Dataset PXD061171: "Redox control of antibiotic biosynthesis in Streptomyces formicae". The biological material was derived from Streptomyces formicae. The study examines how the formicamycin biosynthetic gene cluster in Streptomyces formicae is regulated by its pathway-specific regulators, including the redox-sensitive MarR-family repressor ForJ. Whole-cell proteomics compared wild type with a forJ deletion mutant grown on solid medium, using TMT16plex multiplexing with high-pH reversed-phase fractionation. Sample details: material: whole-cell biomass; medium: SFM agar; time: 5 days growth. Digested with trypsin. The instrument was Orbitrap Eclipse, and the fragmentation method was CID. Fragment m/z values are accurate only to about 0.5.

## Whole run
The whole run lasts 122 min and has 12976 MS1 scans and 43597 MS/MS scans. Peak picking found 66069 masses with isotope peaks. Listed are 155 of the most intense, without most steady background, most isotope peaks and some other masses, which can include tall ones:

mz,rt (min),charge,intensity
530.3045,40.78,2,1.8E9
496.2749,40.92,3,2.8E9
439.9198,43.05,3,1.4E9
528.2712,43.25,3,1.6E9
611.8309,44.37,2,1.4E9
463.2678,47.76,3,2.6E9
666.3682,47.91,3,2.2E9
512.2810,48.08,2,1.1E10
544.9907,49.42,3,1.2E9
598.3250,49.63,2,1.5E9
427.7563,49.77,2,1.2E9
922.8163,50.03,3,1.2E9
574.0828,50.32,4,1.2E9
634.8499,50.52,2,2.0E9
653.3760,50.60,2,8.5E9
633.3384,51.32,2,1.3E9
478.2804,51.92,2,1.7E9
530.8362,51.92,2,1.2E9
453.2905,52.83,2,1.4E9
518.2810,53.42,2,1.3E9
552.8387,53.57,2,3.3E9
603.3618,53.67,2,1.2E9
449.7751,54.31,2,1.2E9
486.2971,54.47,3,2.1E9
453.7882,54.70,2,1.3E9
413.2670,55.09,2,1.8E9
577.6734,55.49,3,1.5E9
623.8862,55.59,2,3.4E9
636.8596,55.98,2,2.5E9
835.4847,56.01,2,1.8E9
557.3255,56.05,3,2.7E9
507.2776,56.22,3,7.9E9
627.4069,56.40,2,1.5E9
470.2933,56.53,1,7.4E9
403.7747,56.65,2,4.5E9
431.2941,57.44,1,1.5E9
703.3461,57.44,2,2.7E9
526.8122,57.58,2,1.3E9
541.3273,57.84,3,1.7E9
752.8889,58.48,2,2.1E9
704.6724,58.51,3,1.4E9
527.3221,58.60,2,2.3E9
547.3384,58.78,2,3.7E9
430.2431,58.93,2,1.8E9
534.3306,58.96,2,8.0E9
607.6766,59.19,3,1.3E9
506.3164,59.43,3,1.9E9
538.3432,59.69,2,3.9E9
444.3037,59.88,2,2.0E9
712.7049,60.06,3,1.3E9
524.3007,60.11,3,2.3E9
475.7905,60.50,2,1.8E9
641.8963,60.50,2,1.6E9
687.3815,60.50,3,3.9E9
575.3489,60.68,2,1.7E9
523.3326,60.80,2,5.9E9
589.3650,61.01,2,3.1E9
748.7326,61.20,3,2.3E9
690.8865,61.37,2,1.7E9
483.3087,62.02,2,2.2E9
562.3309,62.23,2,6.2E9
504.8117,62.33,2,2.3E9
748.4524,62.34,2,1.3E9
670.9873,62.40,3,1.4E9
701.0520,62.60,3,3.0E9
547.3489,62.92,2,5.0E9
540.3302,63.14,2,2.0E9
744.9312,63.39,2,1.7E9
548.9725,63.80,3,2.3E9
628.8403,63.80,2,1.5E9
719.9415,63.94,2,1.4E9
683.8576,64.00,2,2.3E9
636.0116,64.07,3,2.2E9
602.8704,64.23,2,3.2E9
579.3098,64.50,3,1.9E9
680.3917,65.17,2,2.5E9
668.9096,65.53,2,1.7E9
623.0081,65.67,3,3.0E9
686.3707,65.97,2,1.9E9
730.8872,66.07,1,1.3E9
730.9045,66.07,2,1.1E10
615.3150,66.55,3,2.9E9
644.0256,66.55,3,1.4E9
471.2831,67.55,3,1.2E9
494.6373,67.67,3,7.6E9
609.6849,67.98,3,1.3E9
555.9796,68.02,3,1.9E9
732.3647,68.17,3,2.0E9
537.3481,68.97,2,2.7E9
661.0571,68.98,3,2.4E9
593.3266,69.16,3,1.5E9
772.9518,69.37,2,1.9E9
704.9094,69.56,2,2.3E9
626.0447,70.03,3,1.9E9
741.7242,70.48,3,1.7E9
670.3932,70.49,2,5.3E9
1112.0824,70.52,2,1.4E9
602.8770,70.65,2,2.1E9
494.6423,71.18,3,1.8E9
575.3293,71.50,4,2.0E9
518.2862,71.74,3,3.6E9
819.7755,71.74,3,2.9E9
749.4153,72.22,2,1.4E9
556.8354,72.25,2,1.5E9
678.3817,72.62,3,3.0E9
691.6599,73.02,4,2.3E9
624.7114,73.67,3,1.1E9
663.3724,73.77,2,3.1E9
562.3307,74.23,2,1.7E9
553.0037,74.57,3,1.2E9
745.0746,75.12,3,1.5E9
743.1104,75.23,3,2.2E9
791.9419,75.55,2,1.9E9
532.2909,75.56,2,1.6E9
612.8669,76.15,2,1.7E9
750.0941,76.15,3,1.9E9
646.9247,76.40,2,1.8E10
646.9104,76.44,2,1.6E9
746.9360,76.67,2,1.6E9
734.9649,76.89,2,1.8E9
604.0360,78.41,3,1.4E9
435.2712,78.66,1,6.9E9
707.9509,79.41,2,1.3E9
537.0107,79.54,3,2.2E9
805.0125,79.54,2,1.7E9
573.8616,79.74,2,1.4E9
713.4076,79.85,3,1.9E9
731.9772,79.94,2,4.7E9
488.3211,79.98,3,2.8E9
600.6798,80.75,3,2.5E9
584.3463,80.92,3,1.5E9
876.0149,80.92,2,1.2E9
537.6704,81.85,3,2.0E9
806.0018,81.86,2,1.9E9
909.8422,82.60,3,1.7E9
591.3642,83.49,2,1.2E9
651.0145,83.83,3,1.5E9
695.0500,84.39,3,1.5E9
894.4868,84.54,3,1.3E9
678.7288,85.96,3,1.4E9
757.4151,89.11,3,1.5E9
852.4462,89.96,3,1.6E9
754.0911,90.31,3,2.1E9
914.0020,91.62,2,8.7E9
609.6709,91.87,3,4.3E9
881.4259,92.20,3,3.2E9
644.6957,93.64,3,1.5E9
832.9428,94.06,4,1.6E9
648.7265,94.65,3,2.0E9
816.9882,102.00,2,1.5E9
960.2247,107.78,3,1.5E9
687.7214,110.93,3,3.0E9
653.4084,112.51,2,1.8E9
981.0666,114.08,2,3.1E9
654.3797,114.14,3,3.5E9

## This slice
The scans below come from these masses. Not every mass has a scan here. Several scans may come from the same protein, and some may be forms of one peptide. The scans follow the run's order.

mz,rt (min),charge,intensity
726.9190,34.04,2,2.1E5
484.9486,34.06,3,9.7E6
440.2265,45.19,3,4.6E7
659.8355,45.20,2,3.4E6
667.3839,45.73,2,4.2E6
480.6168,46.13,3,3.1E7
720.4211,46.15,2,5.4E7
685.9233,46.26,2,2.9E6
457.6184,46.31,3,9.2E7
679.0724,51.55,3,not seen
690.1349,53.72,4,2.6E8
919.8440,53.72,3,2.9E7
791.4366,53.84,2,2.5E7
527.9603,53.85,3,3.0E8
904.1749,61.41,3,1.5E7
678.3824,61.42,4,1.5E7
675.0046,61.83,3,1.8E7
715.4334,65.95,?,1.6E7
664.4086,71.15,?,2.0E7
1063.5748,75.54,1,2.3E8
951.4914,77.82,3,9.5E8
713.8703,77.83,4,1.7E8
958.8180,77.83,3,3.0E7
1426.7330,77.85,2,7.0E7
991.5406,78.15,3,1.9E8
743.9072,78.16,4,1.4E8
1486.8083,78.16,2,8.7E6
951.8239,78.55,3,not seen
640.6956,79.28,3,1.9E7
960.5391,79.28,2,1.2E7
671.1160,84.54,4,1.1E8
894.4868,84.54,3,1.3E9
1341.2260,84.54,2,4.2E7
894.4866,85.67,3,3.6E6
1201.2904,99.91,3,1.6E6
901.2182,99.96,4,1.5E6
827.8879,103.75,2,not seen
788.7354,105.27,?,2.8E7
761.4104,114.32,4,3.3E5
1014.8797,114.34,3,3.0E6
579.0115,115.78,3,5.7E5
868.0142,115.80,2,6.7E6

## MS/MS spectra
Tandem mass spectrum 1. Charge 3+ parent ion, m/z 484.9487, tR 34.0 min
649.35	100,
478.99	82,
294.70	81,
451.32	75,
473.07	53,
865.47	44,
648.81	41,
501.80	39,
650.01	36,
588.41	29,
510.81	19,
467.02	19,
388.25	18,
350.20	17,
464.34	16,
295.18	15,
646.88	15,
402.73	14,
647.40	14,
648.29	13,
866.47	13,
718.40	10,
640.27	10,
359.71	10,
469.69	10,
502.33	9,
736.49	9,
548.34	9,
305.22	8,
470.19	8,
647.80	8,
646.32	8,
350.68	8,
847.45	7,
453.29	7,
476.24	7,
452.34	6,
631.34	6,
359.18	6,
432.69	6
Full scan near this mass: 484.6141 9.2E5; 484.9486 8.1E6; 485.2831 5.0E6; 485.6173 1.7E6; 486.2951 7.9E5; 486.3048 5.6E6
Peptide: [+304.2071]-AATTSEHK[+304.2071] (confident)
Source protein: Putative secreted protease (KY5_3060c, A0A291Q939)
Matched peaks: [(294.70, "y2^2"), (359.18, "y3^2"), (402.73, "y4^2"), (451.32, "y1"), (452.34, "y1 isotope"), (453.29, "y5^2"), (478.99, "parent-H2O^3"), (501.80, "b7^2"), (548.34, "b3"), (588.41, "y2"), (631.34, "b4-H2O"), (649.35, "b4"), (718.40, "b5-H2O"), (736.49, "b5"), (847.45, "b6-H2O"), (865.47, "b6"), (866.47, "b6 isotope")]

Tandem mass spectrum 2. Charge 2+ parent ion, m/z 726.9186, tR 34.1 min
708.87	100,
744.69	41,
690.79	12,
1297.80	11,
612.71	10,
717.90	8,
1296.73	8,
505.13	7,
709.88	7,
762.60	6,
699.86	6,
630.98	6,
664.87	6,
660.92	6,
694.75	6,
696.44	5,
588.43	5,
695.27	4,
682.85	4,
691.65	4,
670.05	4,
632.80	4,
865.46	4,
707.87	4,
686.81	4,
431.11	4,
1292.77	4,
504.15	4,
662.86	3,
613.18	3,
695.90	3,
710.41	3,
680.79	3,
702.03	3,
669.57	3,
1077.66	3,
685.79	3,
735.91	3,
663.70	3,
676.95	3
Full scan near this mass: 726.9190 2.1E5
Peptide: [+304.2071]-AATTSEHK[+304.2071] (fairly confident)
Source protein: Putative secreted protease (KY5_3060c, A0A291Q939)
Matched peaks: [(588.43, "y2"), (717.90, "parent-H2O^2"), (865.46, "b6"), (1077.66, "y7")]

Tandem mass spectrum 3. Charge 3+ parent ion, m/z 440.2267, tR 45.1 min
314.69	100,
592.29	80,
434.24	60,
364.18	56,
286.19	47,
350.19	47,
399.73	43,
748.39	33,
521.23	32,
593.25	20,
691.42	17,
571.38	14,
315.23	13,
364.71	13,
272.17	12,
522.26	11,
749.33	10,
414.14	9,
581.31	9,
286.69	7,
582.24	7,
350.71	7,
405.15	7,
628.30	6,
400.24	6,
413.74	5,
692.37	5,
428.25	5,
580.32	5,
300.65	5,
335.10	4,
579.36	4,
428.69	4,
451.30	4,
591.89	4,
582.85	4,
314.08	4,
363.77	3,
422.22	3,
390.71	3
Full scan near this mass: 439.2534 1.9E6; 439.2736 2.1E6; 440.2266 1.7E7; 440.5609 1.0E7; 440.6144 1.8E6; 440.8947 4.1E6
Peptide: [+304.2071]-EHGVAWC[+57.0215]R (confident)
Source protein: Pyruvate dehydrogenase (Acetyl-transferring) E1 component subunit alpha (pdhA, A0ABY3WCA3)
Matched peaks: [(286.19, "b2^2"), (314.69, "b3^2"), (335.10, "y2"), (364.18, "b4^2"), (399.73, "b5^2"), (434.24, "b1"), (521.23, "y3"), (522.26, "y3 isotope"), (571.38, "b2"), (592.29, "y4"), (593.25, "y4 isotope"), (628.30, "b3"), (691.42, "y5"), (692.37, "y5 isotope"), (748.39, "y6"), (749.33, "y6 isotope")]

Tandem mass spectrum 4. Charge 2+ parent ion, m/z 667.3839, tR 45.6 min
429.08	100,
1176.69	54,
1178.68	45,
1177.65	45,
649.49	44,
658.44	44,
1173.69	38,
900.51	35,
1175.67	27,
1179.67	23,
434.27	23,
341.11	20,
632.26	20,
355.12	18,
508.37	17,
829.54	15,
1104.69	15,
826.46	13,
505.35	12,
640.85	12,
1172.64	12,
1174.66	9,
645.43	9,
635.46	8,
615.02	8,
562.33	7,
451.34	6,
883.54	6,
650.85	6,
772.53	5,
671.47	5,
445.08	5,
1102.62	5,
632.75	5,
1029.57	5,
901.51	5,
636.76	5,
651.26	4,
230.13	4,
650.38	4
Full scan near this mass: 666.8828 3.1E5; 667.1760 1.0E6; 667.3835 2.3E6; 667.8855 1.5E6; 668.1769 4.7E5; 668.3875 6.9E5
Peptide: [+304.2071]-EAGTYGK[+304.2071] (confident)
Source protein: Serine--tRNA ligase (serS, A0ABY3X2E1)
Matched peaks: [(434.27, "b1"), (451.34, "y1"), (505.35, "b2"), (508.37, "y2"), (562.33, "b3"), (635.46, "a4"), (645.43, "b4-H2O"), (658.44, "parent-H2O^2"), (671.47, "y3"), (772.53, "y4"), (826.46, "b5"), (829.54, "y5"), (900.51, "y6"), (901.51, "y6 isotope")]

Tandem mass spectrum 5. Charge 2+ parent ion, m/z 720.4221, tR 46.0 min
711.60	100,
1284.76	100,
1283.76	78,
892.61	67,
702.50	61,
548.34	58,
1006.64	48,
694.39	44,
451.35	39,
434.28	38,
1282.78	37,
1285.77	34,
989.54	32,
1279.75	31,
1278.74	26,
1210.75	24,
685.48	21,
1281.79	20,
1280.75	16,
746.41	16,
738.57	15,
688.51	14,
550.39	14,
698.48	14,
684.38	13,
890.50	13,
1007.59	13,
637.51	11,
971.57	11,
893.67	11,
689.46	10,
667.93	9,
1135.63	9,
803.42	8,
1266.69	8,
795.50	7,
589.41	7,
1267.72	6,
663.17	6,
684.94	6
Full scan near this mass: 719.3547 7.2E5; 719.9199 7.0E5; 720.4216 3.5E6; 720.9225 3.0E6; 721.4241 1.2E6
Peptide: [+304.2071]-ENPTGSVK[+304.2071] (confident)
Source protein: Putative secreted protease (KY5_3060c, A0A291Q939)
Matched peaks: [(434.28, "b1"), (451.35, "y1"), (548.34, "b2"), (550.39, "y2"), (637.51, "y3"), (694.39, "y4"), (711.60, "parent-H2O^2"), (746.41, "b4"), (795.50, "y5"), (803.42, "b5"), (890.50, "b6"), (892.61, "y6"), (893.67, "y6 isotope"), (971.57, "b7-H2O"), (989.54, "b7"), (1006.64, "y7"), (1007.59, "y7 isotope")]

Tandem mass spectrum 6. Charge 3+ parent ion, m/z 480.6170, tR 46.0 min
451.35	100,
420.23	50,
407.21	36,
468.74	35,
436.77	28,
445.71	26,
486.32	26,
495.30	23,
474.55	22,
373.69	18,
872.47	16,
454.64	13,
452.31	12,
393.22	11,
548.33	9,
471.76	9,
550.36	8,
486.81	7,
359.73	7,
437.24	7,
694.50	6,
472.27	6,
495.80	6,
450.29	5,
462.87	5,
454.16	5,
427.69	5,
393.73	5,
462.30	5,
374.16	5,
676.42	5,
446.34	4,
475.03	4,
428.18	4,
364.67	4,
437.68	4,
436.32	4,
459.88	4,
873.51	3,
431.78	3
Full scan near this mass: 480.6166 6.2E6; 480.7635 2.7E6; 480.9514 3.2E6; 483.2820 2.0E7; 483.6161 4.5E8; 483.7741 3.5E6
Same neutral mass as scan 5, in a different charge state and at about the same time. The peaks in common include that scan's b2, y1, y2 and y4.
Peptide: [+304.2071]-ENPTGSVK[+304.2071] (confident)
Source protein: Putative secreted protease (KY5_3060c, A0A291Q939)
Matched peaks: [(373.69, "b4^2"), (393.22, "b5-H2O^2"), (436.77, "b6-H2O^2"), (445.71, "b6^2"), (451.35, "y1"), (452.31, "y1 isotope"), (486.32, "b7-H2O^2"), (548.33, "b2"), (550.36, "y2"), (694.50, "y4"), (872.47, "b6-H2O"), (873.51, "b6-H2O isotope")]

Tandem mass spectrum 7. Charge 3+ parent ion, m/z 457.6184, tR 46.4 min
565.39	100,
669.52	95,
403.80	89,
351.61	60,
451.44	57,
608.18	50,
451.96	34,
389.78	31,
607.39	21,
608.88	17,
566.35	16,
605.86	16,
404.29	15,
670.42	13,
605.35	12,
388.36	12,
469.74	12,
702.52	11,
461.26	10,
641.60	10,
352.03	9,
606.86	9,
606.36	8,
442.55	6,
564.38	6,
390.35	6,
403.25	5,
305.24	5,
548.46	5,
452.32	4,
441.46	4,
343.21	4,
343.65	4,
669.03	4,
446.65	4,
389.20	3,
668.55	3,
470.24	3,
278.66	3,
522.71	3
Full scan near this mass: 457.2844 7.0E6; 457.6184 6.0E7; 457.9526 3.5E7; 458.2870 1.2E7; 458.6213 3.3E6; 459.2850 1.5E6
Peptide: [+304.2071]-PGPLHNK[+304.2071] (fairly confident)
Source protein: Putative secreted protease (KY5_3060c, A0A291Q939)
Matched peaks: [(352.03, "y3^2"), (403.80, "b5^2"), (451.44, "y1"), (451.96, "parent-H2O^3"), (461.26, "b6^2"), (548.46, "y2-NH3"), (565.39, "y2"), (566.35, "y2 isotope"), (669.52, "b4"), (670.42, "b4 isotope"), (702.52, "y3")]

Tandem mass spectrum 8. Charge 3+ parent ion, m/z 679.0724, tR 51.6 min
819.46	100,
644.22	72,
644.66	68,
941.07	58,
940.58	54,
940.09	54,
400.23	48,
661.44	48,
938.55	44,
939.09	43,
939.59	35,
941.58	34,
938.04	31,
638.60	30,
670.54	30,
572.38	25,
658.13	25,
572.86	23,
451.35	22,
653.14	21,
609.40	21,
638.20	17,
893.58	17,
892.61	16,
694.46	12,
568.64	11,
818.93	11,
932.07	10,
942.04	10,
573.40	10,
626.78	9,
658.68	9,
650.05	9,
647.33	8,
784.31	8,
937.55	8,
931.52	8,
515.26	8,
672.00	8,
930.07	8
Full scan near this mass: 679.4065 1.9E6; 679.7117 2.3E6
Relative to scan 5, this peptide measures about 595.37 Da heavier. The peaks in common include scan 5's y1, y4 and y6.
Peptide: [+304.2071]-YK[+304.2071]ENPTGSVK[+304.2071] (leaning)
Source protein: Putative secreted protease (KY5_3060c, A0A291Q939), if the peptide is right
Matched peaks: [(451.35, "y1"), (515.26, "b3^2"), (568.64, "y8^2"), (572.38, "b4^2"), (694.46, "y4"), (892.61, "y6")]

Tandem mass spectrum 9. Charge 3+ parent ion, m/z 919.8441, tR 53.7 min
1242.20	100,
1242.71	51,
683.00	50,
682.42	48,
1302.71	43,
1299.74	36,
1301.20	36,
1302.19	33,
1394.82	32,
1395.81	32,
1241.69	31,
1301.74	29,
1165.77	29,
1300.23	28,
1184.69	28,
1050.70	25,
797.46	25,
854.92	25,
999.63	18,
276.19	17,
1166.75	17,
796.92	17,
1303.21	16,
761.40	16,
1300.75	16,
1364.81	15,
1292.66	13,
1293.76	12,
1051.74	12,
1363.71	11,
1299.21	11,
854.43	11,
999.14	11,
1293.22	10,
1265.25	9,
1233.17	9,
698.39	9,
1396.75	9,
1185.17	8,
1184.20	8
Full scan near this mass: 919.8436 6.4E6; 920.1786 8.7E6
Peptide: [+304.2071]-K[+304.2071]VVDDNDGK[+304.2071]LPTGDDTR (fairly confident)
Source protein: Branched-chain amino acid ABC transporter, amino acid-binding protein (KY5_1964, A0A291Q5U5)
Matched peaks: [(276.19, "y2"), (682.42, "y10^2"), (698.39, "b7^2"), (761.40, "y7"), (796.92, "y12^2"), (854.92, "y13^2"), (999.14, "b10^2"), (1050.70, "b4"), (1051.74, "b4 isotope"), (1165.77, "b5"), (1166.75, "b5 isotope"), (1184.20, "b14^2"), (1233.17, "b15-NH3^2 or b15-H2O^2"), (1241.69, "b15^2"), (1292.66, "b16^2"), (1363.71, "y10"), (1394.82, "b7"), (1395.81, "b7 isotope")]

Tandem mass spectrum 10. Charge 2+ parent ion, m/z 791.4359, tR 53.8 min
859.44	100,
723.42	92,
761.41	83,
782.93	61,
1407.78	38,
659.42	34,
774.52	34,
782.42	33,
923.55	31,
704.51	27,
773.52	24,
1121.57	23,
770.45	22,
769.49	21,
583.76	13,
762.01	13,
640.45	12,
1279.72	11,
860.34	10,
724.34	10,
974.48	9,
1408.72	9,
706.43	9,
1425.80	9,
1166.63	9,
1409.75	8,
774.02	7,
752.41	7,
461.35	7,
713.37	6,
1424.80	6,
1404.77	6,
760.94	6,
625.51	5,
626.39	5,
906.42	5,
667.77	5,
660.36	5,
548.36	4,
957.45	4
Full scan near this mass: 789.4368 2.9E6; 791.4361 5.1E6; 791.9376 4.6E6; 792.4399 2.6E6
Peptide: [+304.2071]-RFDAEATALQR (confident)
Source protein: Pyruvate dehydrogenase (Acetyl-transferring) E1 component subunit alpha (pdhA, A0ABY3WCA3)
Matched peaks: [(461.35, "b1"), (548.36, "b7^2"), (583.76, "b8^2"), (640.45, "b9^2"), (659.42, "y6"), (660.36, "y6 isotope"), (704.51, "b10^2"), (706.43, "b3-NH3"), (723.42, "b3"), (724.34, "b3 isotope"), (770.45, "y7-H2O"), (782.93, "parent-H2O^2"), (859.44, "y8"), (860.34, "y8 isotope"), (906.42, "b5-NH3"), (923.55, "b5"), (957.45, "y9-NH3"), (974.48, "y9"), (1121.57, "y10"), (1166.63, "b8"), (1279.72, "b9"), (1407.78, "b10"), (1408.72, "b10 isotope")]

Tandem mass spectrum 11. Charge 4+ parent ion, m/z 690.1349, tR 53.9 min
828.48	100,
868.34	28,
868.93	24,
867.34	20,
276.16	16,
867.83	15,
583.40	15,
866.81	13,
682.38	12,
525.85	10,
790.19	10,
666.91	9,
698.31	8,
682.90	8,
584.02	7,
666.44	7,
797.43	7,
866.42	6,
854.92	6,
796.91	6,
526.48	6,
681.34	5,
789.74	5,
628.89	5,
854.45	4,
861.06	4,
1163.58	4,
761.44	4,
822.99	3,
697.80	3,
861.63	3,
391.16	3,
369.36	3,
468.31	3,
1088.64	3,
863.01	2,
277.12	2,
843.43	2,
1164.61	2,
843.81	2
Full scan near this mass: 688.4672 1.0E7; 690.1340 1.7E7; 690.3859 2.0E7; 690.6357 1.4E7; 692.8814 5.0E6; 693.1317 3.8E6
Same neutral mass as scan 9, at another charge and at about the same time. Recurring here: scan 9's y2, y7, y10^2, y12^2 and y13^2.
Peptide: [+304.2071]-K[+304.2071]VVDDNDGK[+304.2071]LPTGDDTR (confident)
Source protein: Branched-chain amino acid ABC transporter, amino acid-binding protein (KY5_1964, A0A291Q5U5)
Matched peaks: [(276.16, "y2"), (369.36, "b1^2"), (391.16, "y3"), (468.31, "b3^2"), (525.85, "b4^2 or y12-H2O^3"), (583.40, "b5^2"), (682.38, "y10^2"), (761.44, "y7"), (790.19, "b14^3"), (796.91, "y12^2"), (828.48, "b15^3"), (854.45, "y13^2")]

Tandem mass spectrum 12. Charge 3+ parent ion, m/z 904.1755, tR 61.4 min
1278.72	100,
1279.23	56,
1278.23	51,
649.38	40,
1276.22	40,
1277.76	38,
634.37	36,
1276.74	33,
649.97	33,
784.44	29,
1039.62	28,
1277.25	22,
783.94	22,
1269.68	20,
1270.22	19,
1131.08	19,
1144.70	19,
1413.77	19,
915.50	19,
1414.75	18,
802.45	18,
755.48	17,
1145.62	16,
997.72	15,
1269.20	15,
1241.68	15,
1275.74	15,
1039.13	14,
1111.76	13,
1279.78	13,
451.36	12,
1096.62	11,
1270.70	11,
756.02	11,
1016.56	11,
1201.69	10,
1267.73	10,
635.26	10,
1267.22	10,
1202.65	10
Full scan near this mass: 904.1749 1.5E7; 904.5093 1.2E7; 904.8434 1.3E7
Peptide: [+304.2071]-NTNPALTQGPDWNGGK[+304.2071]K[+304.2071] (confident)
Source protein: Branched-chain amino acid ABC transporter, amino acid-binding protein (KY5_1964, A0A291Q5U5)
Matched peaks: [(451.36, "y1"), (634.37, "b3"), (635.26, "b3 isotope"), (649.97, "b10^2"), (755.48, "y8^2"), (783.94, "y9^2"), (802.45, "b5"), (915.50, "b6"), (997.72, "y4"), (1016.56, "b7"), (1039.13, "y14^2"), (1111.76, "y5"), (1131.08, "b16^2"), (1144.70, "b8"), (1145.62, "b8 isotope"), (1201.69, "b9"), (1202.65, "b9 isotope"), (1413.77, "b11"), (1414.75, "b11 isotope")]

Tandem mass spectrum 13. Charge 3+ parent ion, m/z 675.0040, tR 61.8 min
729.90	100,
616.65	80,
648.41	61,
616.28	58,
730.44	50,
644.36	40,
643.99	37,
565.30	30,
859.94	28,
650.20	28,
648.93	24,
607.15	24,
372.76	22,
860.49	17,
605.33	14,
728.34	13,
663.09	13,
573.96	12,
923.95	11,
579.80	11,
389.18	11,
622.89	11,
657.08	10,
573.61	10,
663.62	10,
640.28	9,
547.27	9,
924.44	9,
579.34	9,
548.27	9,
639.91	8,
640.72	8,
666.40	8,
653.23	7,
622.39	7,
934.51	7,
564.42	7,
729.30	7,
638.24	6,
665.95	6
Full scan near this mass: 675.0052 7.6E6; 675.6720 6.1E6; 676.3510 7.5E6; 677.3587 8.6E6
Peptide: [+304.2071]-ARPDWVEHYPYQTG (confident)
Source protein: Putative secreted protease (KY5_3060c, A0A291Q939)
Matched peaks: [(372.76, "b4^2"), (547.27, "y9^2 or y5-H2O"), (565.30, "y5"), (573.96, "b11^3"), (579.80, "b7^2"), (616.65, "b12^3"), (640.28, "y10^2"), (648.41, "b8^2"), (650.20, "b13^3"), (728.34, "y6"), (729.30, "y6 isotope"), (729.90, "b9^2"), (859.94, "b11^2"), (923.95, "b12^2")]

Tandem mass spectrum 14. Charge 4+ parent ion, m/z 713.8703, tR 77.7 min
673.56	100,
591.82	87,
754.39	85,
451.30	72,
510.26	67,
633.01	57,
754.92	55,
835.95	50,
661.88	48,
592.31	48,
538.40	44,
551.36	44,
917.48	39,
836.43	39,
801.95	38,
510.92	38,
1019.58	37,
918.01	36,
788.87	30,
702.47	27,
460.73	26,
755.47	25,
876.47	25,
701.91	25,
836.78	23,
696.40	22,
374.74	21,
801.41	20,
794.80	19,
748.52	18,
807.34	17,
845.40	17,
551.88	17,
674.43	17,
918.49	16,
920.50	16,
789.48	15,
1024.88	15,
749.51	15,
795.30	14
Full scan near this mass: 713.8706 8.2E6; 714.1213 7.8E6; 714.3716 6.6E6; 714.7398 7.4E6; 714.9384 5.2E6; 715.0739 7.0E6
Peptide: [+304.2071]-NSDADLVYYGGEYPQAGPLSK[+304.2071] (confident)
Source protein: Branched-chain amino acid ABC transporter, amino acid-binding protein (KY5_1964, A0A291Q5U5)
Matched peaks: [(374.74, "y4^2"), (451.30, "y1"), (538.40, "y2"), (551.36, "y8^2"), (633.01, "y9^2"), (701.91, "b10^2"), (748.52, "y4"), (754.39, "y12^2"), (789.48, "b5-H2O"), (794.80, "b12^2"), (807.34, "b5"), (835.95, "y13^2"), (876.47, "y6 or b13^2"), (917.48, "y14^2"), (920.50, "b6"), (1019.58, "b7"), (1024.88, "b16^2")]

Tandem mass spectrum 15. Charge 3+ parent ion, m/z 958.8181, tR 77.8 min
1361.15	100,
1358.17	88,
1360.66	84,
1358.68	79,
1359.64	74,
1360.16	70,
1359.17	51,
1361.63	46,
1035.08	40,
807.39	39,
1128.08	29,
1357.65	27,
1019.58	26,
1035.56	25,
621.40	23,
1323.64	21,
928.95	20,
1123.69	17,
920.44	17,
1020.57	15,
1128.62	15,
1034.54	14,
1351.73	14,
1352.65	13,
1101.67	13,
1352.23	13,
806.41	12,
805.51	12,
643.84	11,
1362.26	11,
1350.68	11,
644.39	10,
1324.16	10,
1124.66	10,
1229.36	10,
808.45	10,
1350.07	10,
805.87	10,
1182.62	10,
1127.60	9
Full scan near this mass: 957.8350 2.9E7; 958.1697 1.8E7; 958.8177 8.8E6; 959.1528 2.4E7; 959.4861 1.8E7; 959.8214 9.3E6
Peptide: [+304.2071]-NSDADLVYYGGEYPQAGPLSK[+304.2071] plus a sodium ion in place of a proton (+21.982 Da), site not determined (tentative)
Source protein: Branched-chain amino acid ABC transporter, amino acid-binding protein (KY5_1964, A0A291Q5U5), if the peptide is right
Matched peaks: [(621.40, "b3"), (805.51, "y5"), (805.87, "b12^2"), (807.39, "b5"), (808.45, "b5 isotope"), (920.44, "b6"), (928.95, "y14^2"), (1019.58, "b7"), (1020.57, "b7 isotope"), (1034.54, "y16^2"), (1035.56, "b16^2"), (1101.67, "y8"), (1127.60, "y18^2"), (1182.62, "b8")]

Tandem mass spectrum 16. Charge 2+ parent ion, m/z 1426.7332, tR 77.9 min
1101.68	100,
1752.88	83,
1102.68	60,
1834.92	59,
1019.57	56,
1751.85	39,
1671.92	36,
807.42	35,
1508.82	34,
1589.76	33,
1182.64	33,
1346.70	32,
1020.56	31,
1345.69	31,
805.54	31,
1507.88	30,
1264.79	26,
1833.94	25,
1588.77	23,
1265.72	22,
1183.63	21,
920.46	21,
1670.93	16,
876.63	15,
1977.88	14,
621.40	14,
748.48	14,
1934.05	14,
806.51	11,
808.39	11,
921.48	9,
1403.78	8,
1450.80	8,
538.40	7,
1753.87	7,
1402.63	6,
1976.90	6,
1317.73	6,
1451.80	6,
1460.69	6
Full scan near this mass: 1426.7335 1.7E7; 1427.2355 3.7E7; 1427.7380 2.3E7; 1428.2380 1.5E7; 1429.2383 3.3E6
Same neutral mass as scan 14, in a different charge state and at about the same time. Recurring here: that scan's b5, b6, b7, y2 and y4.
Peptide: [+304.2071]-NSDADLVYYGGEYPQAGPLSK[+304.2071] (confident)
Source protein: Branched-chain amino acid ABC transporter, amino acid-binding protein (KY5_1964, A0A291Q5U5)
Matched peaks: [(538.40, "y2"), (621.40, "b3"), (748.48, "y4"), (805.54, "y5"), (806.51, "y5 isotope"), (807.42, "b5"), (808.39, "b5 isotope"), (876.63, "y6"), (920.46, "b6"), (921.48, "b6 isotope"), (1019.57, "b7"), (1020.56, "b7 isotope"), (1101.68, "y8"), (1102.68, "y8 isotope"), (1182.64, "b8"), (1183.63, "b8 isotope"), (1264.79, "y9"), (1265.72, "y9 isotope"), (1317.73, "a9"), (1345.69, "b9"), (1346.70, "b9 isotope"), (1402.63, "b10"), (1450.80, "y11"), (1451.80, "y11 isotope"), (1507.88, "y12"), (1508.82, "y12 isotope"), (1588.77, "b12"), (1670.93, "y13"), (1751.85, "b13"), (1833.94, "y14"), (1976.90, "b15")]

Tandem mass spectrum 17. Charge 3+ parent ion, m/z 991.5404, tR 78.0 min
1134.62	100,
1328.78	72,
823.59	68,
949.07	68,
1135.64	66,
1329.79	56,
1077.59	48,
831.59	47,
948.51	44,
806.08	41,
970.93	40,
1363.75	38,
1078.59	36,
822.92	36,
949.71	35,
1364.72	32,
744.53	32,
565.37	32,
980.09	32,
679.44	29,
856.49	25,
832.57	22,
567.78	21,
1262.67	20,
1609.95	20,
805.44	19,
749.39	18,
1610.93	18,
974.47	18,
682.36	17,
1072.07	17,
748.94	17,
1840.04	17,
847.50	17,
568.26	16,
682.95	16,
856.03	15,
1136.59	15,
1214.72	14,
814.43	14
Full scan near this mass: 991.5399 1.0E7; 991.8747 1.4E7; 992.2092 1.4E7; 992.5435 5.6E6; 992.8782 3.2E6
Peptide: [+304.2071]-LVQVSPANTNPALTQGPDWNGGK[+304.2071] (confident)
Source protein: Branched-chain amino acid ABC transporter, amino acid-binding protein (KY5_1964, A0A291Q5U5)
Matched peaks: [(565.37, "y3"), (567.78, "y8^2"), (679.44, "y4"), (682.36, "y10^2"), (744.53, "b4"), (749.39, "b12^2"), (805.44, "b13^2"), (822.92, "y13^2"), (831.59, "b5"), (832.57, "b5 isotope"), (856.03, "b14^2"), (948.51, "b16^2"), (1077.59, "y7"), (1078.59, "y7 isotope"), (1134.62, "y8"), (1135.64, "y8 isotope"), (1214.72, "b9"), (1262.67, "y9"), (1328.78, "b10"), (1329.79, "b10 isotope"), (1363.75, "y10"), (1364.72, "y10 isotope"), (1609.95, "b13"), (1610.93, "b13 isotope")]

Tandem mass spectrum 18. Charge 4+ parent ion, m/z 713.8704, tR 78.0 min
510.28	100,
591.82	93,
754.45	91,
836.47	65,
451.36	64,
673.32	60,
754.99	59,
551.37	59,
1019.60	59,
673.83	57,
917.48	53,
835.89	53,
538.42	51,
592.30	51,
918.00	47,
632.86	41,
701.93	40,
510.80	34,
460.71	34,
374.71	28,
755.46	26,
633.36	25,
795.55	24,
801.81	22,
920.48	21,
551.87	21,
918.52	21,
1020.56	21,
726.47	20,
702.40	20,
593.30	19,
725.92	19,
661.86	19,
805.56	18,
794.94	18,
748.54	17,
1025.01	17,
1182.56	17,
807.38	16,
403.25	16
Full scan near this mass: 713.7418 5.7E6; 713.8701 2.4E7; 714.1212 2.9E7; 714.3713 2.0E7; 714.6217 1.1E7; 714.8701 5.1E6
Same precursor as scan 14 and at about the same time. Shared peaks include that scan's y2, y4, y4^2, y8^2, y9^2, y12^2, y13^2 and y14^2.
Peptide: [+304.2071]-NSDADLVYYGGEYPQAGPLSK[+304.2071] (confident)
Source protein: Branched-chain amino acid ABC transporter, amino acid-binding protein (KY5_1964, A0A291Q5U5)
Matched peaks: [(374.71, "y4^2"), (403.25, "y5^2"), (451.36, "y1"), (538.42, "y2"), (551.37, "y8^2"), (632.86, "y9^2"), (701.93, "b10^2"), (725.92, "y11^2"), (748.54, "y4"), (754.45, "y12^2"), (794.94, "b12^2"), (805.56, "y5"), (807.38, "b5"), (835.89, "y13^2"), (917.48, "y14^2"), (920.48, "b6"), (1019.60, "b7"), (1020.56, "b7 isotope"), (1182.56, "b8")]

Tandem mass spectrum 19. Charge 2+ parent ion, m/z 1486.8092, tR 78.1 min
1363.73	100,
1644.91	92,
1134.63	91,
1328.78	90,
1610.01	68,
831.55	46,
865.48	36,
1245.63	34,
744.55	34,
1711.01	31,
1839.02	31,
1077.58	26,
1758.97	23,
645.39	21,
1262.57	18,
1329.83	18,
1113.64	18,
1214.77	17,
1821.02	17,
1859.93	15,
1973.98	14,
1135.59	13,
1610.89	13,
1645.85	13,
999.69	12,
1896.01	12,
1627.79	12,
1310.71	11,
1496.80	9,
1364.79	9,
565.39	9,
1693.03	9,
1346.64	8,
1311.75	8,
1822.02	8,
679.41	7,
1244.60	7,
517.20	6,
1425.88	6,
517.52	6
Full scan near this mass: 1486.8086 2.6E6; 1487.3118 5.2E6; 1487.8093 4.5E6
Same neutral mass as scan 17, in a different charge state and at about the same time. The peaks in common include that scan's b10, b13, y3, y4, y7, y8, y9 and y10.
Peptide: [+304.2071]-LVQVSPANTNPALTQGPDWNGGK[+304.2071] (confident)
Source protein: Branched-chain amino acid ABC transporter, amino acid-binding protein (KY5_1964, A0A291Q5U5)
Matched peaks: [(517.20, "b2"), (565.39, "y3"), (645.39, "b3"), (679.41, "y4"), (744.55, "b4"), (831.55, "b5"), (865.48, "y5"), (999.69, "b7"), (1077.58, "y7"), (1113.64, "b8"), (1134.63, "y8"), (1135.59, "y8 isotope"), (1214.77, "b9"), (1244.60, "y9-H2O"), (1245.63, "y9-NH3"), (1262.57, "y9"), (1310.71, "b10-H2O"), (1328.78, "b10"), (1329.83, "b10 isotope"), (1346.64, "y10-NH3"), (1363.73, "y10"), (1364.79, "y10 isotope"), (1425.88, "b11"), (1496.80, "b12"), (1610.01, "b13"), (1610.89, "b13 isotope"), (1627.79, "y13-NH3"), (1644.91, "y13"), (1645.85, "y13 isotope"), (1693.03, "b14-H2O"), (1711.01, "b14"), (1758.97, "y14"), (1821.02, "b15-H2O"), (1839.02, "b15"), (1859.93, "y15"), (1896.01, "b16"), (1973.98, "y16")]

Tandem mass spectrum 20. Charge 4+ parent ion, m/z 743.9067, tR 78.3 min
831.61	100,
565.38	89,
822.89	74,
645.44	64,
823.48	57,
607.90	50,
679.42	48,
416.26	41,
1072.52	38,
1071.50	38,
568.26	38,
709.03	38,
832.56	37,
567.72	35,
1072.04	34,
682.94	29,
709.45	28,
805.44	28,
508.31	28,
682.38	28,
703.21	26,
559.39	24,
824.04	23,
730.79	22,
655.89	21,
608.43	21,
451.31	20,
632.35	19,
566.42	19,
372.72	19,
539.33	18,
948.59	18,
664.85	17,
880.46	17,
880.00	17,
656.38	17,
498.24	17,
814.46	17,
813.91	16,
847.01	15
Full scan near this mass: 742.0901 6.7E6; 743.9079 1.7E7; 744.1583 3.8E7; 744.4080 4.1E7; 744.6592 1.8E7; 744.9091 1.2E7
Same neutral mass as scan 17, in a different charge state and at about the same time. Recurring here: scan 17's b5, b13^2, b16^2, y3, y4, y10^2 and y13^2.
Peptide: [+304.2071]-LVQVSPANTNPALTQGPDWNGGK[+304.2071] (confident)
Source protein: Branched-chain amino acid ABC transporter, amino acid-binding protein (KY5_1964, A0A291Q5U5)
Matched peaks: [(372.72, "b4^2"), (451.31, "y1"), (508.31, "y2"), (539.33, "y7^2"), (565.38, "y3"), (566.42, "y3 isotope"), (645.44, "b3"), (664.85, "b10^2"), (679.42, "y4"), (682.38, "y10^2"), (805.44, "b13^2"), (813.91, "y13-H2O^2"), (822.89, "y13^2"), (831.61, "b5"), (832.56, "b5 isotope"), (847.01, "b14-H2O^2"), (880.46, "y14^2"), (948.59, "b16^2"), (1071.50, "y18^2")]

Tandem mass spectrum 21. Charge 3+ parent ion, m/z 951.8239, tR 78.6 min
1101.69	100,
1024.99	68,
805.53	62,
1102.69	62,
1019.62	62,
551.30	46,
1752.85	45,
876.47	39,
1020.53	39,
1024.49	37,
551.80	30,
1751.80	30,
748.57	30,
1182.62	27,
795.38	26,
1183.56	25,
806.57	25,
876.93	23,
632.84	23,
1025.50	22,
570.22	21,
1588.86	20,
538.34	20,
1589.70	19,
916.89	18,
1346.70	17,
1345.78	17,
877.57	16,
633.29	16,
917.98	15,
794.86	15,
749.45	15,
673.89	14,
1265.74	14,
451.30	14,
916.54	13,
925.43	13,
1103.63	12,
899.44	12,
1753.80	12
Against scan 18, the neutral mass is about 1.00 Da heavier. The peaks in common include scan 18's b12^2, y1, y2, y4, y5, y8^2 and y9^2.
Peptide: [+304.2071]-N[+0.9840]SDADLVYYGGEYPQAGPLSK[+304.2071] (leaning); [+304.2071]-NSDADLVYYGGEYPQAGPLSK[+304.2071] via the M+1 peak (doubtful)
A deamidated peptide is hard to tell from a heavier isotope of the unmodified one.
Source protein: Branched-chain amino acid ABC transporter, amino acid-binding protein (KY5_1964, A0A291Q5U5), if the peptide is right
Matched peaks under the best match: [(451.30, "y1"), (538.34, "y2"), (551.30, "y8^2"), (632.84, "y9^2"), (673.89, "b9^2"), (748.57, "y4"), (749.45, "y4 isotope"), (795.38, "b12^2"), (805.53, "y5"), (806.57, "y5 isotope"), (876.47, "y6"), (876.93, "b13^2"), (916.54, "b14-H2O^2"), (925.43, "b14^2"), (1024.99, "b16^2"), (1101.69, "y8"), (1102.69, "y8 isotope"), (1346.70, "b9"), (1752.85, "b13"), (1753.80, "b13 isotope")]

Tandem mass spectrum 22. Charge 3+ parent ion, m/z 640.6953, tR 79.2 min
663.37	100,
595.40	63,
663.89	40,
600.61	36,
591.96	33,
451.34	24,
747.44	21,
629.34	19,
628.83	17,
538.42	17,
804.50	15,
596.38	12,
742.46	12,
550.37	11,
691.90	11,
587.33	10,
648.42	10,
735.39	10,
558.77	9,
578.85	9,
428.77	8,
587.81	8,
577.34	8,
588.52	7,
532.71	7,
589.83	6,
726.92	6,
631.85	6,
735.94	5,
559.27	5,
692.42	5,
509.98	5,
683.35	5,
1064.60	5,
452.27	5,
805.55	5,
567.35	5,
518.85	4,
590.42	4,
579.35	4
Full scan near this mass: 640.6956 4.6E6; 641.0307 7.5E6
Peptide: [+304.2071]-TLEVGPYNFGSK[+304.2071] (confident)
Source protein: Putative secreted protease (KY5_3060c, A0A291Q939)
Matched peaks: [(428.77, "y5^2"), (451.34, "y1"), (452.27, "y1 isotope"), (538.42, "y2"), (558.77, "y7^2"), (577.34, "y3-H2O"), (587.33, "y8^2"), (589.83, "b8^2"), (595.40, "y3"), (596.38, "y3 isotope"), (648.42, "b3"), (663.37, "b9^2"), (691.90, "b10^2"), (735.39, "b11^2"), (742.46, "y4"), (747.44, "b4"), (804.50, "b5"), (805.55, "b5 isotope"), (1064.60, "b7")]

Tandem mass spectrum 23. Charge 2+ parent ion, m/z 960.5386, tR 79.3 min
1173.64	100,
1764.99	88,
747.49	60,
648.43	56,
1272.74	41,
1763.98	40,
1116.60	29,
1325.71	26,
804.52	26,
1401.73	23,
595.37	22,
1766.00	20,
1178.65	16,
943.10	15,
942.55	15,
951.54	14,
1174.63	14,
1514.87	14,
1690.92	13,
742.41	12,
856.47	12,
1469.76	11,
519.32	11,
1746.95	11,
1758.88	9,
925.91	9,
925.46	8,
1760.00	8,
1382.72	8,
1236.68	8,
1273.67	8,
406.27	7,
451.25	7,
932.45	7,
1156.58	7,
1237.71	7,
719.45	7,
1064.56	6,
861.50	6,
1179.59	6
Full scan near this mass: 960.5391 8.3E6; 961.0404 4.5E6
The same neutral mass as scan 22, in a different charge state and at about the same time. Recurring here: that scan's b3, b4, b5, b7, y1, y3 and y4.
Peptide: [+304.2071]-TLEVGPYNFGSK[+304.2071] (confident)
Source protein: Putative secreted protease (KY5_3060c, A0A291Q939)
Matched peaks: [(406.27, "b1"), (451.25, "y1"), (519.32, "b2"), (595.37, "y3"), (648.43, "b3"), (719.45, "a4"), (742.41, "y4"), (747.49, "b4"), (804.52, "b5"), (856.47, "y5"), (951.54, "parent-H2O^2"), (1064.56, "b7"), (1116.60, "y7"), (1156.58, "y8-NH3"), (1173.64, "y8"), (1174.63, "y8 isotope"), (1178.65, "b8"), (1179.59, "b8 isotope"), (1272.74, "y9"), (1273.67, "y9 isotope"), (1325.71, "b9"), (1382.72, "b10"), (1401.73, "y10"), (1469.76, "b11"), (1514.87, "y11")]

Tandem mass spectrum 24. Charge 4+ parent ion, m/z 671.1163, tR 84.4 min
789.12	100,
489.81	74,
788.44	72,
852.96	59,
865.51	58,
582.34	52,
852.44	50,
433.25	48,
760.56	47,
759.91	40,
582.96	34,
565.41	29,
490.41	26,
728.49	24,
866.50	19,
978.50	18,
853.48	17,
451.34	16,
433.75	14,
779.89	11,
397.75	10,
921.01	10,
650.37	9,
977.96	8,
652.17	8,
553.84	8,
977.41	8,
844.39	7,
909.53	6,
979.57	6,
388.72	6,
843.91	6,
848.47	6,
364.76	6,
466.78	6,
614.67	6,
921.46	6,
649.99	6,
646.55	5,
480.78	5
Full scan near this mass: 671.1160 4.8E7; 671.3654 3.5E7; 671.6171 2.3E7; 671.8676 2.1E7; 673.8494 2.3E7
Peptide: [+304.2071]-TATTDAIQGPFAAQYLYNK[+304.2071] (fairly confident)
Source protein: Branched-chain amino acid ABC transporter, amino acid-binding protein (KY5_1964, A0A291Q5U5)
Matched peaks: [(364.76, "y3^2"), (397.75, "b5^2"), (433.25, "y1-H2O or b6^2"), (451.34, "y1"), (565.41, "y2"), (582.34, "b9^2"), (728.49, "y3"), (759.91, "y10^2"), (788.44, "y11^2"), (852.96, "y12^2"), (865.51, "b6"), (866.50, "b6 isotope"), (921.01, "b15^2"), (978.50, "b7"), (979.57, "b7 isotope")]

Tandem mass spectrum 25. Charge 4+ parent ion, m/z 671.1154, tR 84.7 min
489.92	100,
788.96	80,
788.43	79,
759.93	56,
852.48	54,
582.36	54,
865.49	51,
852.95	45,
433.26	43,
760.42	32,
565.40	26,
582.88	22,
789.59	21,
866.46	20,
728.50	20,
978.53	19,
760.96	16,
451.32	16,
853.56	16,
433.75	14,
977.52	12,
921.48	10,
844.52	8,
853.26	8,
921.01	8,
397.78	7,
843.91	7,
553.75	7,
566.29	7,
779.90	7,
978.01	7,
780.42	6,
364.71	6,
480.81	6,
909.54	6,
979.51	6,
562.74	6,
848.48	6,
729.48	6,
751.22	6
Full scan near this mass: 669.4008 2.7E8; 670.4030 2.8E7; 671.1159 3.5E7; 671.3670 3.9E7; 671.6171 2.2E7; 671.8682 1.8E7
Same precursor as scan 24 and at about the same time. Recurring here: that scan's b15^2, y1, y2, y3, y3^2, y10^2, y11^2 and y12^2.
Peptide: [+304.2071]-TATTDAIQGPFAAQYLYNK[+304.2071] (fairly confident)
Source protein: Branched-chain amino acid ABC transporter, amino acid-binding protein (KY5_1964, A0A291Q5U5)
Matched peaks: [(364.71, "y3^2"), (433.26, "y1-H2O or b6^2"), (451.32, "y1"), (489.92, "b7^2"), (565.40, "y2"), (566.29, "y2 isotope"), (582.36, "b9^2"), (728.50, "y3"), (729.48, "y3 isotope"), (759.93, "y10^2"), (788.43, "y11^2"), (852.48, "y12^2"), (865.49, "b6"), (866.46, "b6 isotope"), (921.01, "b15^2"), (977.52, "b16^2"), (978.53, "b7"), (979.51, "b7 isotope")]

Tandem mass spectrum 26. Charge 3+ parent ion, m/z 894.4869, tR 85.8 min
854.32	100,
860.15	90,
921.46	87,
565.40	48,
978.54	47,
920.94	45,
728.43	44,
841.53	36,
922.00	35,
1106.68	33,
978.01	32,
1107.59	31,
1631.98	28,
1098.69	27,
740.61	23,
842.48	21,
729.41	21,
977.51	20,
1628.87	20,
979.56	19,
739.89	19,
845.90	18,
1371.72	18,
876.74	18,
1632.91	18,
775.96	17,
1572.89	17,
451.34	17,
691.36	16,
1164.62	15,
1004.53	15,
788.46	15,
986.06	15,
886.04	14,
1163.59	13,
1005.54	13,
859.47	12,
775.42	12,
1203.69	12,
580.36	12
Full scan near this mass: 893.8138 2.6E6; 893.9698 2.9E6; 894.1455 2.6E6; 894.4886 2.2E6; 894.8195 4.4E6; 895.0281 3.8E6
The same neutral mass as scan 24, in a different charge state. Shared peaks include that scan's b7, b15^2, y1, y2, y3 and y11^2.
Peptide: [+304.2071]-TATTDAIQGPFAAQYLYNK[+304.2071] (confident)
Source protein: Branched-chain amino acid ABC transporter, amino acid-binding protein (KY5_1964, A0A291Q5U5)
Matched peaks: [(451.34, "y1"), (565.40, "y2"), (728.43, "y3"), (729.41, "y3 isotope"), (739.89, "b12^2"), (775.42, "b13^2"), (788.46, "y11^2"), (841.53, "y4"), (842.48, "y4 isotope"), (921.46, "b15^2"), (978.01, "b16^2"), (978.54, "b7"), (979.56, "b7 isotope"), (1004.53, "y5"), (1106.68, "b8"), (1163.59, "b9"), (1203.69, "y7")]

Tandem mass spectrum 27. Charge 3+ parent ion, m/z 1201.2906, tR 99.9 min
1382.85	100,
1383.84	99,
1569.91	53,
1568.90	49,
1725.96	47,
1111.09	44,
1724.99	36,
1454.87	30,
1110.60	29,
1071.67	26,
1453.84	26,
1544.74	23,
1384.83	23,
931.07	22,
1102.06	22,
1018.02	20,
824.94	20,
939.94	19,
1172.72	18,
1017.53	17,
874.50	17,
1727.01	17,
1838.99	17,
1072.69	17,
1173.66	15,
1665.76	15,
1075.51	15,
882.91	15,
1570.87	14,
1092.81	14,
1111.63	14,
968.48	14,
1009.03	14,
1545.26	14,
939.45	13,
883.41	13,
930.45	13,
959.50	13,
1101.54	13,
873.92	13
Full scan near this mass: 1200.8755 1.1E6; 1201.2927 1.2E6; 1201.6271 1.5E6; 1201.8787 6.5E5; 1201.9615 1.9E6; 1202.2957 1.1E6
Peptide: DDDK[+304.2071]GDDAGGGGTTVVIGVDAPLTGDLSALGLGIR (fairly confident)
Source protein: Branched-chain amino acid ABC transporter, amino acid-binding protein (KY5_1964, A0A291Q5U5)
Matched peaks: [(882.91, "b16^2"), (930.45, "b17-H2O^2"), (939.94, "b17^2"), (1017.53, "b19^2"), (1071.67, "y11"), (1072.69, "y11 isotope"), (1075.51, "b20^2"), (1101.54, "b21-H2O^2"), (1110.60, "b21^2"), (1172.72, "y12"), (1173.66, "y12 isotope"), (1382.85, "y14"), (1383.84, "y14 isotope"), (1453.84, "y15"), (1544.74, "b30^2"), (1568.90, "y16"), (1569.91, "y16 isotope"), (1665.76, "b15"), (1724.99, "y18"), (1725.96, "y18 isotope")]

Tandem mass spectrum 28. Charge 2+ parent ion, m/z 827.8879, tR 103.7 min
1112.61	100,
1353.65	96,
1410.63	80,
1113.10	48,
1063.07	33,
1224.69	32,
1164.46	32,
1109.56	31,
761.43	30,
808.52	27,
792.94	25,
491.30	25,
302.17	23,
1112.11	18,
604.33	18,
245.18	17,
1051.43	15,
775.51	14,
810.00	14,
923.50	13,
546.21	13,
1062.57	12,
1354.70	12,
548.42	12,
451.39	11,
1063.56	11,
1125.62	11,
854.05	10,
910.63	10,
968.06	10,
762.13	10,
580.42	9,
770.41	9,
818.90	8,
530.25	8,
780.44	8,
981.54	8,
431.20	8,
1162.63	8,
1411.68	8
Peptide: [+304.2071]-WLGFDWDEGPE (confident)
Source protein: Glutamate--tRNA ligase (gltX, A0A291QH24)
Matched peaks: [(245.18, "y2"), (302.17, "y3"), (431.20, "y4"), (491.30, "b1"), (546.21, "y5"), (604.33, "b2"), (780.44, "a4"), (808.52, "b4"), (818.90, "parent-H2O^2"), (923.50, "b5"), (1051.43, "y9"), (1109.56, "b6"), (1164.46, "y10"), (1224.69, "b7"), (1353.65, "b8"), (1354.70, "b8 isotope"), (1410.63, "b9"), (1411.68, "b9 isotope")]

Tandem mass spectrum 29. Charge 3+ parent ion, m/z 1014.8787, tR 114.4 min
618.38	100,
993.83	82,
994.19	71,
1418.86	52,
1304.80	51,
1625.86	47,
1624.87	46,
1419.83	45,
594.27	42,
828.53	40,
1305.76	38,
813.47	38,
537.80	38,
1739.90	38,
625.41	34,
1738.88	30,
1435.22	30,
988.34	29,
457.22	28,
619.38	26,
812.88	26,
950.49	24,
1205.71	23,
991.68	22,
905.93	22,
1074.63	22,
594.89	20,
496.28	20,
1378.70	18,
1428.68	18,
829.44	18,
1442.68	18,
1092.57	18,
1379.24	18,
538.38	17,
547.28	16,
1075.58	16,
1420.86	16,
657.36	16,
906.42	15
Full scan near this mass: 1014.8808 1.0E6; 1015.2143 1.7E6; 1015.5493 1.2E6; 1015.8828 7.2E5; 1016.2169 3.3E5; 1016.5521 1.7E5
Peptide: [+304.2071]-ANGAPLYTLVNPVDDALM[+15.9949]EITHVLR (confident)
Source protein: Glutamate--tRNA ligase (gltX, A0A291QH24)
Matched peaks: [(496.28, "b7^2"), (547.28, "b3"), (618.38, "b4"), (619.38, "b4 isotope"), (625.41, "y5"), (657.36, "y11^2"), (812.88, "y14^2"), (828.53, "b6"), (829.44, "b6 isotope"), (991.68, "b7"), (1074.63, "b8-H2O"), (1092.57, "b8"), (1205.71, "b9"), (1304.80, "b10"), (1305.76, "b10 isotope"), (1378.70, "b23^2"), (1418.86, "b11"), (1419.83, "b11 isotope"), (1428.68, "y12"), (1435.22, "b24^2"), (1624.87, "y14"), (1625.86, "y14 isotope"), (1738.88, "y15"), (1739.90, "y15 isotope")]

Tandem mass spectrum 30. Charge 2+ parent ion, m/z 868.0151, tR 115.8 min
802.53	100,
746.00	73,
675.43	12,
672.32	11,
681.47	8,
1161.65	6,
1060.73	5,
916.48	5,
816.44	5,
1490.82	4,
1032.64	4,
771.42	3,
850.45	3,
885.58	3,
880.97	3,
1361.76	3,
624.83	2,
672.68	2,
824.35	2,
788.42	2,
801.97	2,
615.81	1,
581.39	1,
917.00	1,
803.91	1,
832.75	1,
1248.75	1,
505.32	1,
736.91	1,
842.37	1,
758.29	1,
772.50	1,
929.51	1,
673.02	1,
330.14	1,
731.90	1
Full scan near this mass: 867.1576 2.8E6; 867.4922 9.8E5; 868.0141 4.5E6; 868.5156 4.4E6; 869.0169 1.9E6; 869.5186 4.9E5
Peptide: [+304.2071]-TVGLPLFESLEIL (fairly confident)
Source protein: Glutamate--tRNA ligase (gltX, A0A291QH24)
Matched peaks: [(505.32, "b2"), (675.43, "b4"), (850.45, "y7"), (885.58, "b6"), (1032.64, "b7"), (1060.73, "y9"), (1161.65, "b8"), (1248.75, "b9"), (1361.76, "b10"), (1490.82, "b11")]

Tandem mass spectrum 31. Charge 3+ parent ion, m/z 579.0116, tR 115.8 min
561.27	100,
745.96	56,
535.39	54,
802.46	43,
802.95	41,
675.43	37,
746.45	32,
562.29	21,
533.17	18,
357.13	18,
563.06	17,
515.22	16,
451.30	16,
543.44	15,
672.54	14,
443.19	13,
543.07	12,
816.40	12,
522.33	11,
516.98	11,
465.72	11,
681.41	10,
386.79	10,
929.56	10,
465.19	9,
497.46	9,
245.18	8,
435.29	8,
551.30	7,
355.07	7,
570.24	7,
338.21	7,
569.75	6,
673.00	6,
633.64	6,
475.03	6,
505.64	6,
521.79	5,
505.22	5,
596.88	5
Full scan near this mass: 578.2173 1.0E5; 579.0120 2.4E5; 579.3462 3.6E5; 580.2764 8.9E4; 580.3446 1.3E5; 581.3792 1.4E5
Peptide: [+304.2071]-TVGLPLFESLEIL (fairly confident)
Source protein: Glutamate--tRNA ligase (gltX, A0A291QH24)
Matched peaks: [(245.18, "y2"), (386.79, "b5^2"), (443.19, "b6^2"), (505.22, "b2"), (516.98, "b7^2"), (521.79, "y9-H2O^2"), (672.54, "b10-H2O^2"), (675.43, "b4"), (681.41, "b10^2"), (745.96, "b11^2"), (802.46, "b12^2")]

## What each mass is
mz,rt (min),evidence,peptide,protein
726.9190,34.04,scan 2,[+304.2071]-AATTSEHK[+304.2071],Putative secreted protease (A0A291Q939)
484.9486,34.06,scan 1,[+304.2071]-AATTSEHK[+304.2071],Putative secreted protease (A0A291Q939)
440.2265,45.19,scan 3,[+304.2071]-EHGVAWC[+57.0215]R,pdhA
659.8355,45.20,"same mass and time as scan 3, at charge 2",[+304.2071]-EHGVAWC[+57.0215]R,pdhA
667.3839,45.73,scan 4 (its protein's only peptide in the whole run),[+304.2071]-EAGTYGK[+304.2071],serS (rests on one peptide)
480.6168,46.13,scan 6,[+304.2071]-ENPTGSVK[+304.2071],Putative secreted protease (A0A291Q939)
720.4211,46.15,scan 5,[+304.2071]-ENPTGSVK[+304.2071],Putative secreted protease (A0A291Q939)
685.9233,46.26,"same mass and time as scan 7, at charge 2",[+304.2071]-PGPLHNK[+304.2071],Putative secreted protease (A0A291Q939)
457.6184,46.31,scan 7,[+304.2071]-PGPLHNK[+304.2071],Putative secreted protease (A0A291Q939)
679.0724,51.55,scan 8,[+304.2071]-YK[+304.2071]ENPTGSVK[+304.2071] (uncertain),"Putative secreted protease (A0A291Q939), if the peptide is right"
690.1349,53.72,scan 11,[+304.2071]-K[+304.2071]VVDDNDGK[+304.2071]LPTGDDTR,"Branched-chain amino acid ABC transporter, amino acid-binding protein (A0A291Q5U5)"
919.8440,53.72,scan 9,[+304.2071]-K[+304.2071]VVDDNDGK[+304.2071]LPTGDDTR,"Branched-chain amino acid ABC transporter, amino acid-binding protein (A0A291Q5U5)"
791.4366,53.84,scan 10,[+304.2071]-RFDAEATALQR,pdhA
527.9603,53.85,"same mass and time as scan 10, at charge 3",[+304.2071]-RFDAEATALQR,pdhA
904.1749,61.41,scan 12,[+304.2071]-NTNPALTQGPDWNGGK[+304.2071]K[+304.2071],"Branched-chain amino acid ABC transporter, amino acid-binding protein (A0A291Q5U5)"
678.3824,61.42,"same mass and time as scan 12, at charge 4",[+304.2071]-NTNPALTQGPDWNGGK[+304.2071]K[+304.2071],"Branched-chain amino acid ABC transporter, amino acid-binding protein (A0A291Q5U5)"
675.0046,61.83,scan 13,[+304.2071]-ARPDWVEHYPYQTG,Putative secreted protease (A0A291Q939)
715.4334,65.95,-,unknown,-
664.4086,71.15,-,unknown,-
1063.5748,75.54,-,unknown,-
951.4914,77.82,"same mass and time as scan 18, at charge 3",[+304.2071]-NSDADLVYYGGEYPQAGPLSK[+304.2071],"Branched-chain amino acid ABC transporter, amino acid-binding protein (A0A291Q5U5)"
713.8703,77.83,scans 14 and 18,[+304.2071]-NSDADLVYYGGEYPQAGPLSK[+304.2071],"Branched-chain amino acid ABC transporter, amino acid-binding protein (A0A291Q5U5)"
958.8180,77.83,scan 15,[+304.2071]-NSDADLVYYGGEYPQAGPLSK[+304.2071] + a sodium ion in place of a proton (+21.982 Da) (site open) (only a guess),"Branched-chain amino acid ABC transporter, amino acid-binding protein (A0A291Q5U5), if the peptide is right"
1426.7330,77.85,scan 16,[+304.2071]-NSDADLVYYGGEYPQAGPLSK[+304.2071],"Branched-chain amino acid ABC transporter, amino acid-binding protein (A0A291Q5U5)"
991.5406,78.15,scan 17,[+304.2071]-LVQVSPANTNPALTQGPDWNGGK[+304.2071],"Branched-chain amino acid ABC transporter, amino acid-binding protein (A0A291Q5U5)"
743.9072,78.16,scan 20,[+304.2071]-LVQVSPANTNPALTQGPDWNGGK[+304.2071],"Branched-chain amino acid ABC transporter, amino acid-binding protein (A0A291Q5U5)"
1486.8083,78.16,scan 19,[+304.2071]-LVQVSPANTNPALTQGPDWNGGK[+304.2071],"Branched-chain amino acid ABC transporter, amino acid-binding protein (A0A291Q5U5)"
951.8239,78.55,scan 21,[+304.2071]-N[+0.9840]SDADLVYYGGEYPQAGPLSK[+304.2071] (uncertain),"Branched-chain amino acid ABC transporter, amino acid-binding protein (A0A291Q5U5), if the peptide is right"
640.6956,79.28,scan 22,[+304.2071]-TLEVGPYNFGSK[+304.2071],Putative secreted protease (A0A291Q939)
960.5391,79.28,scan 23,[+304.2071]-TLEVGPYNFGSK[+304.2071],Putative secreted protease (A0A291Q939)
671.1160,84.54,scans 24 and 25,[+304.2071]-TATTDAIQGPFAAQYLYNK[+304.2071],"Branched-chain amino acid ABC transporter, amino acid-binding protein (A0A291Q5U5)"
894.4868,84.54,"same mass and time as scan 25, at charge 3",[+304.2071]-TATTDAIQGPFAAQYLYNK[+304.2071],"Branched-chain amino acid ABC transporter, amino acid-binding protein (A0A291Q5U5)"
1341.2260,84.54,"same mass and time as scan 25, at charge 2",[+304.2071]-TATTDAIQGPFAAQYLYNK[+304.2071],"Branched-chain amino acid ABC transporter, amino acid-binding protein (A0A291Q5U5)"
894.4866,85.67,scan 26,[+304.2071]-TATTDAIQGPFAAQYLYNK[+304.2071],"Branched-chain amino acid ABC transporter, amino acid-binding protein (A0A291Q5U5)"
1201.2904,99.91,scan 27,DDDK[+304.2071]GDDAGGGGTTVVIGVDAPLTGDLSALGLGIR,"Branched-chain amino acid ABC transporter, amino acid-binding protein (A0A291Q5U5)"
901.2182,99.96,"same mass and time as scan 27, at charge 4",DDDK[+304.2071]GDDAGGGGTTVVIGVDAPLTGDLSALGLGIR,"Branched-chain amino acid ABC transporter, amino acid-binding protein (A0A291Q5U5)"
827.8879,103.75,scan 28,[+304.2071]-WLGFDWDEGPE,gltX
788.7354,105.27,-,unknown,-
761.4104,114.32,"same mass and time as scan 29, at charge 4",[+304.2071]-ANGAPLYTLVNPVDDALM[+15.9949]EITHVLR,gltX
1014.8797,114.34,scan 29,[+304.2071]-ANGAPLYTLVNPVDDALM[+15.9949]EITHVLR,gltX
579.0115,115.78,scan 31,[+304.2071]-TVGLPLFESLEIL,gltX
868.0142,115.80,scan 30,[+304.2071]-TVGLPLFESLEIL,gltX

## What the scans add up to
- Scans 1, 2, 5, 6, 7, 13, 22 and 23: 5 peptides of Putative secreted protease (KY5_3060c, A0A291Q939). These scans cover residues 147-153, 433-440, 650-675 and 767-774 of its 803 residues. Scan 8 may belong here too.
- Scans 3 and 10: 2 peptides of Pyruvate dehydrogenase (Acetyl-transferring) E1 component subunit alpha (pdhA, A0ABY3WCA3). These scans cover residues 89-99 and 135-142 of its 410 residues.
- Scans 9, 11, 12, 14, 16, 17, 18, 19, 20, 24, 25, 26 and 27: 6 peptides of Branched-chain amino acid ABC transporter, amino acid-binding protein (KY5_1964, A0A291Q5U5). These scans cover residues 27-61, 133-156, 166-184, 240-260 and 344-360 of its 418 residues. Scans 15 and 21 may belong here too.
- Scans 28, 29, 30 and 31: 3 peptides of Glutamate--tRNA ligase (gltX, A0A291QH24). These scans cover residues 67-77, 191-215 and 462-474 of its 492 residues.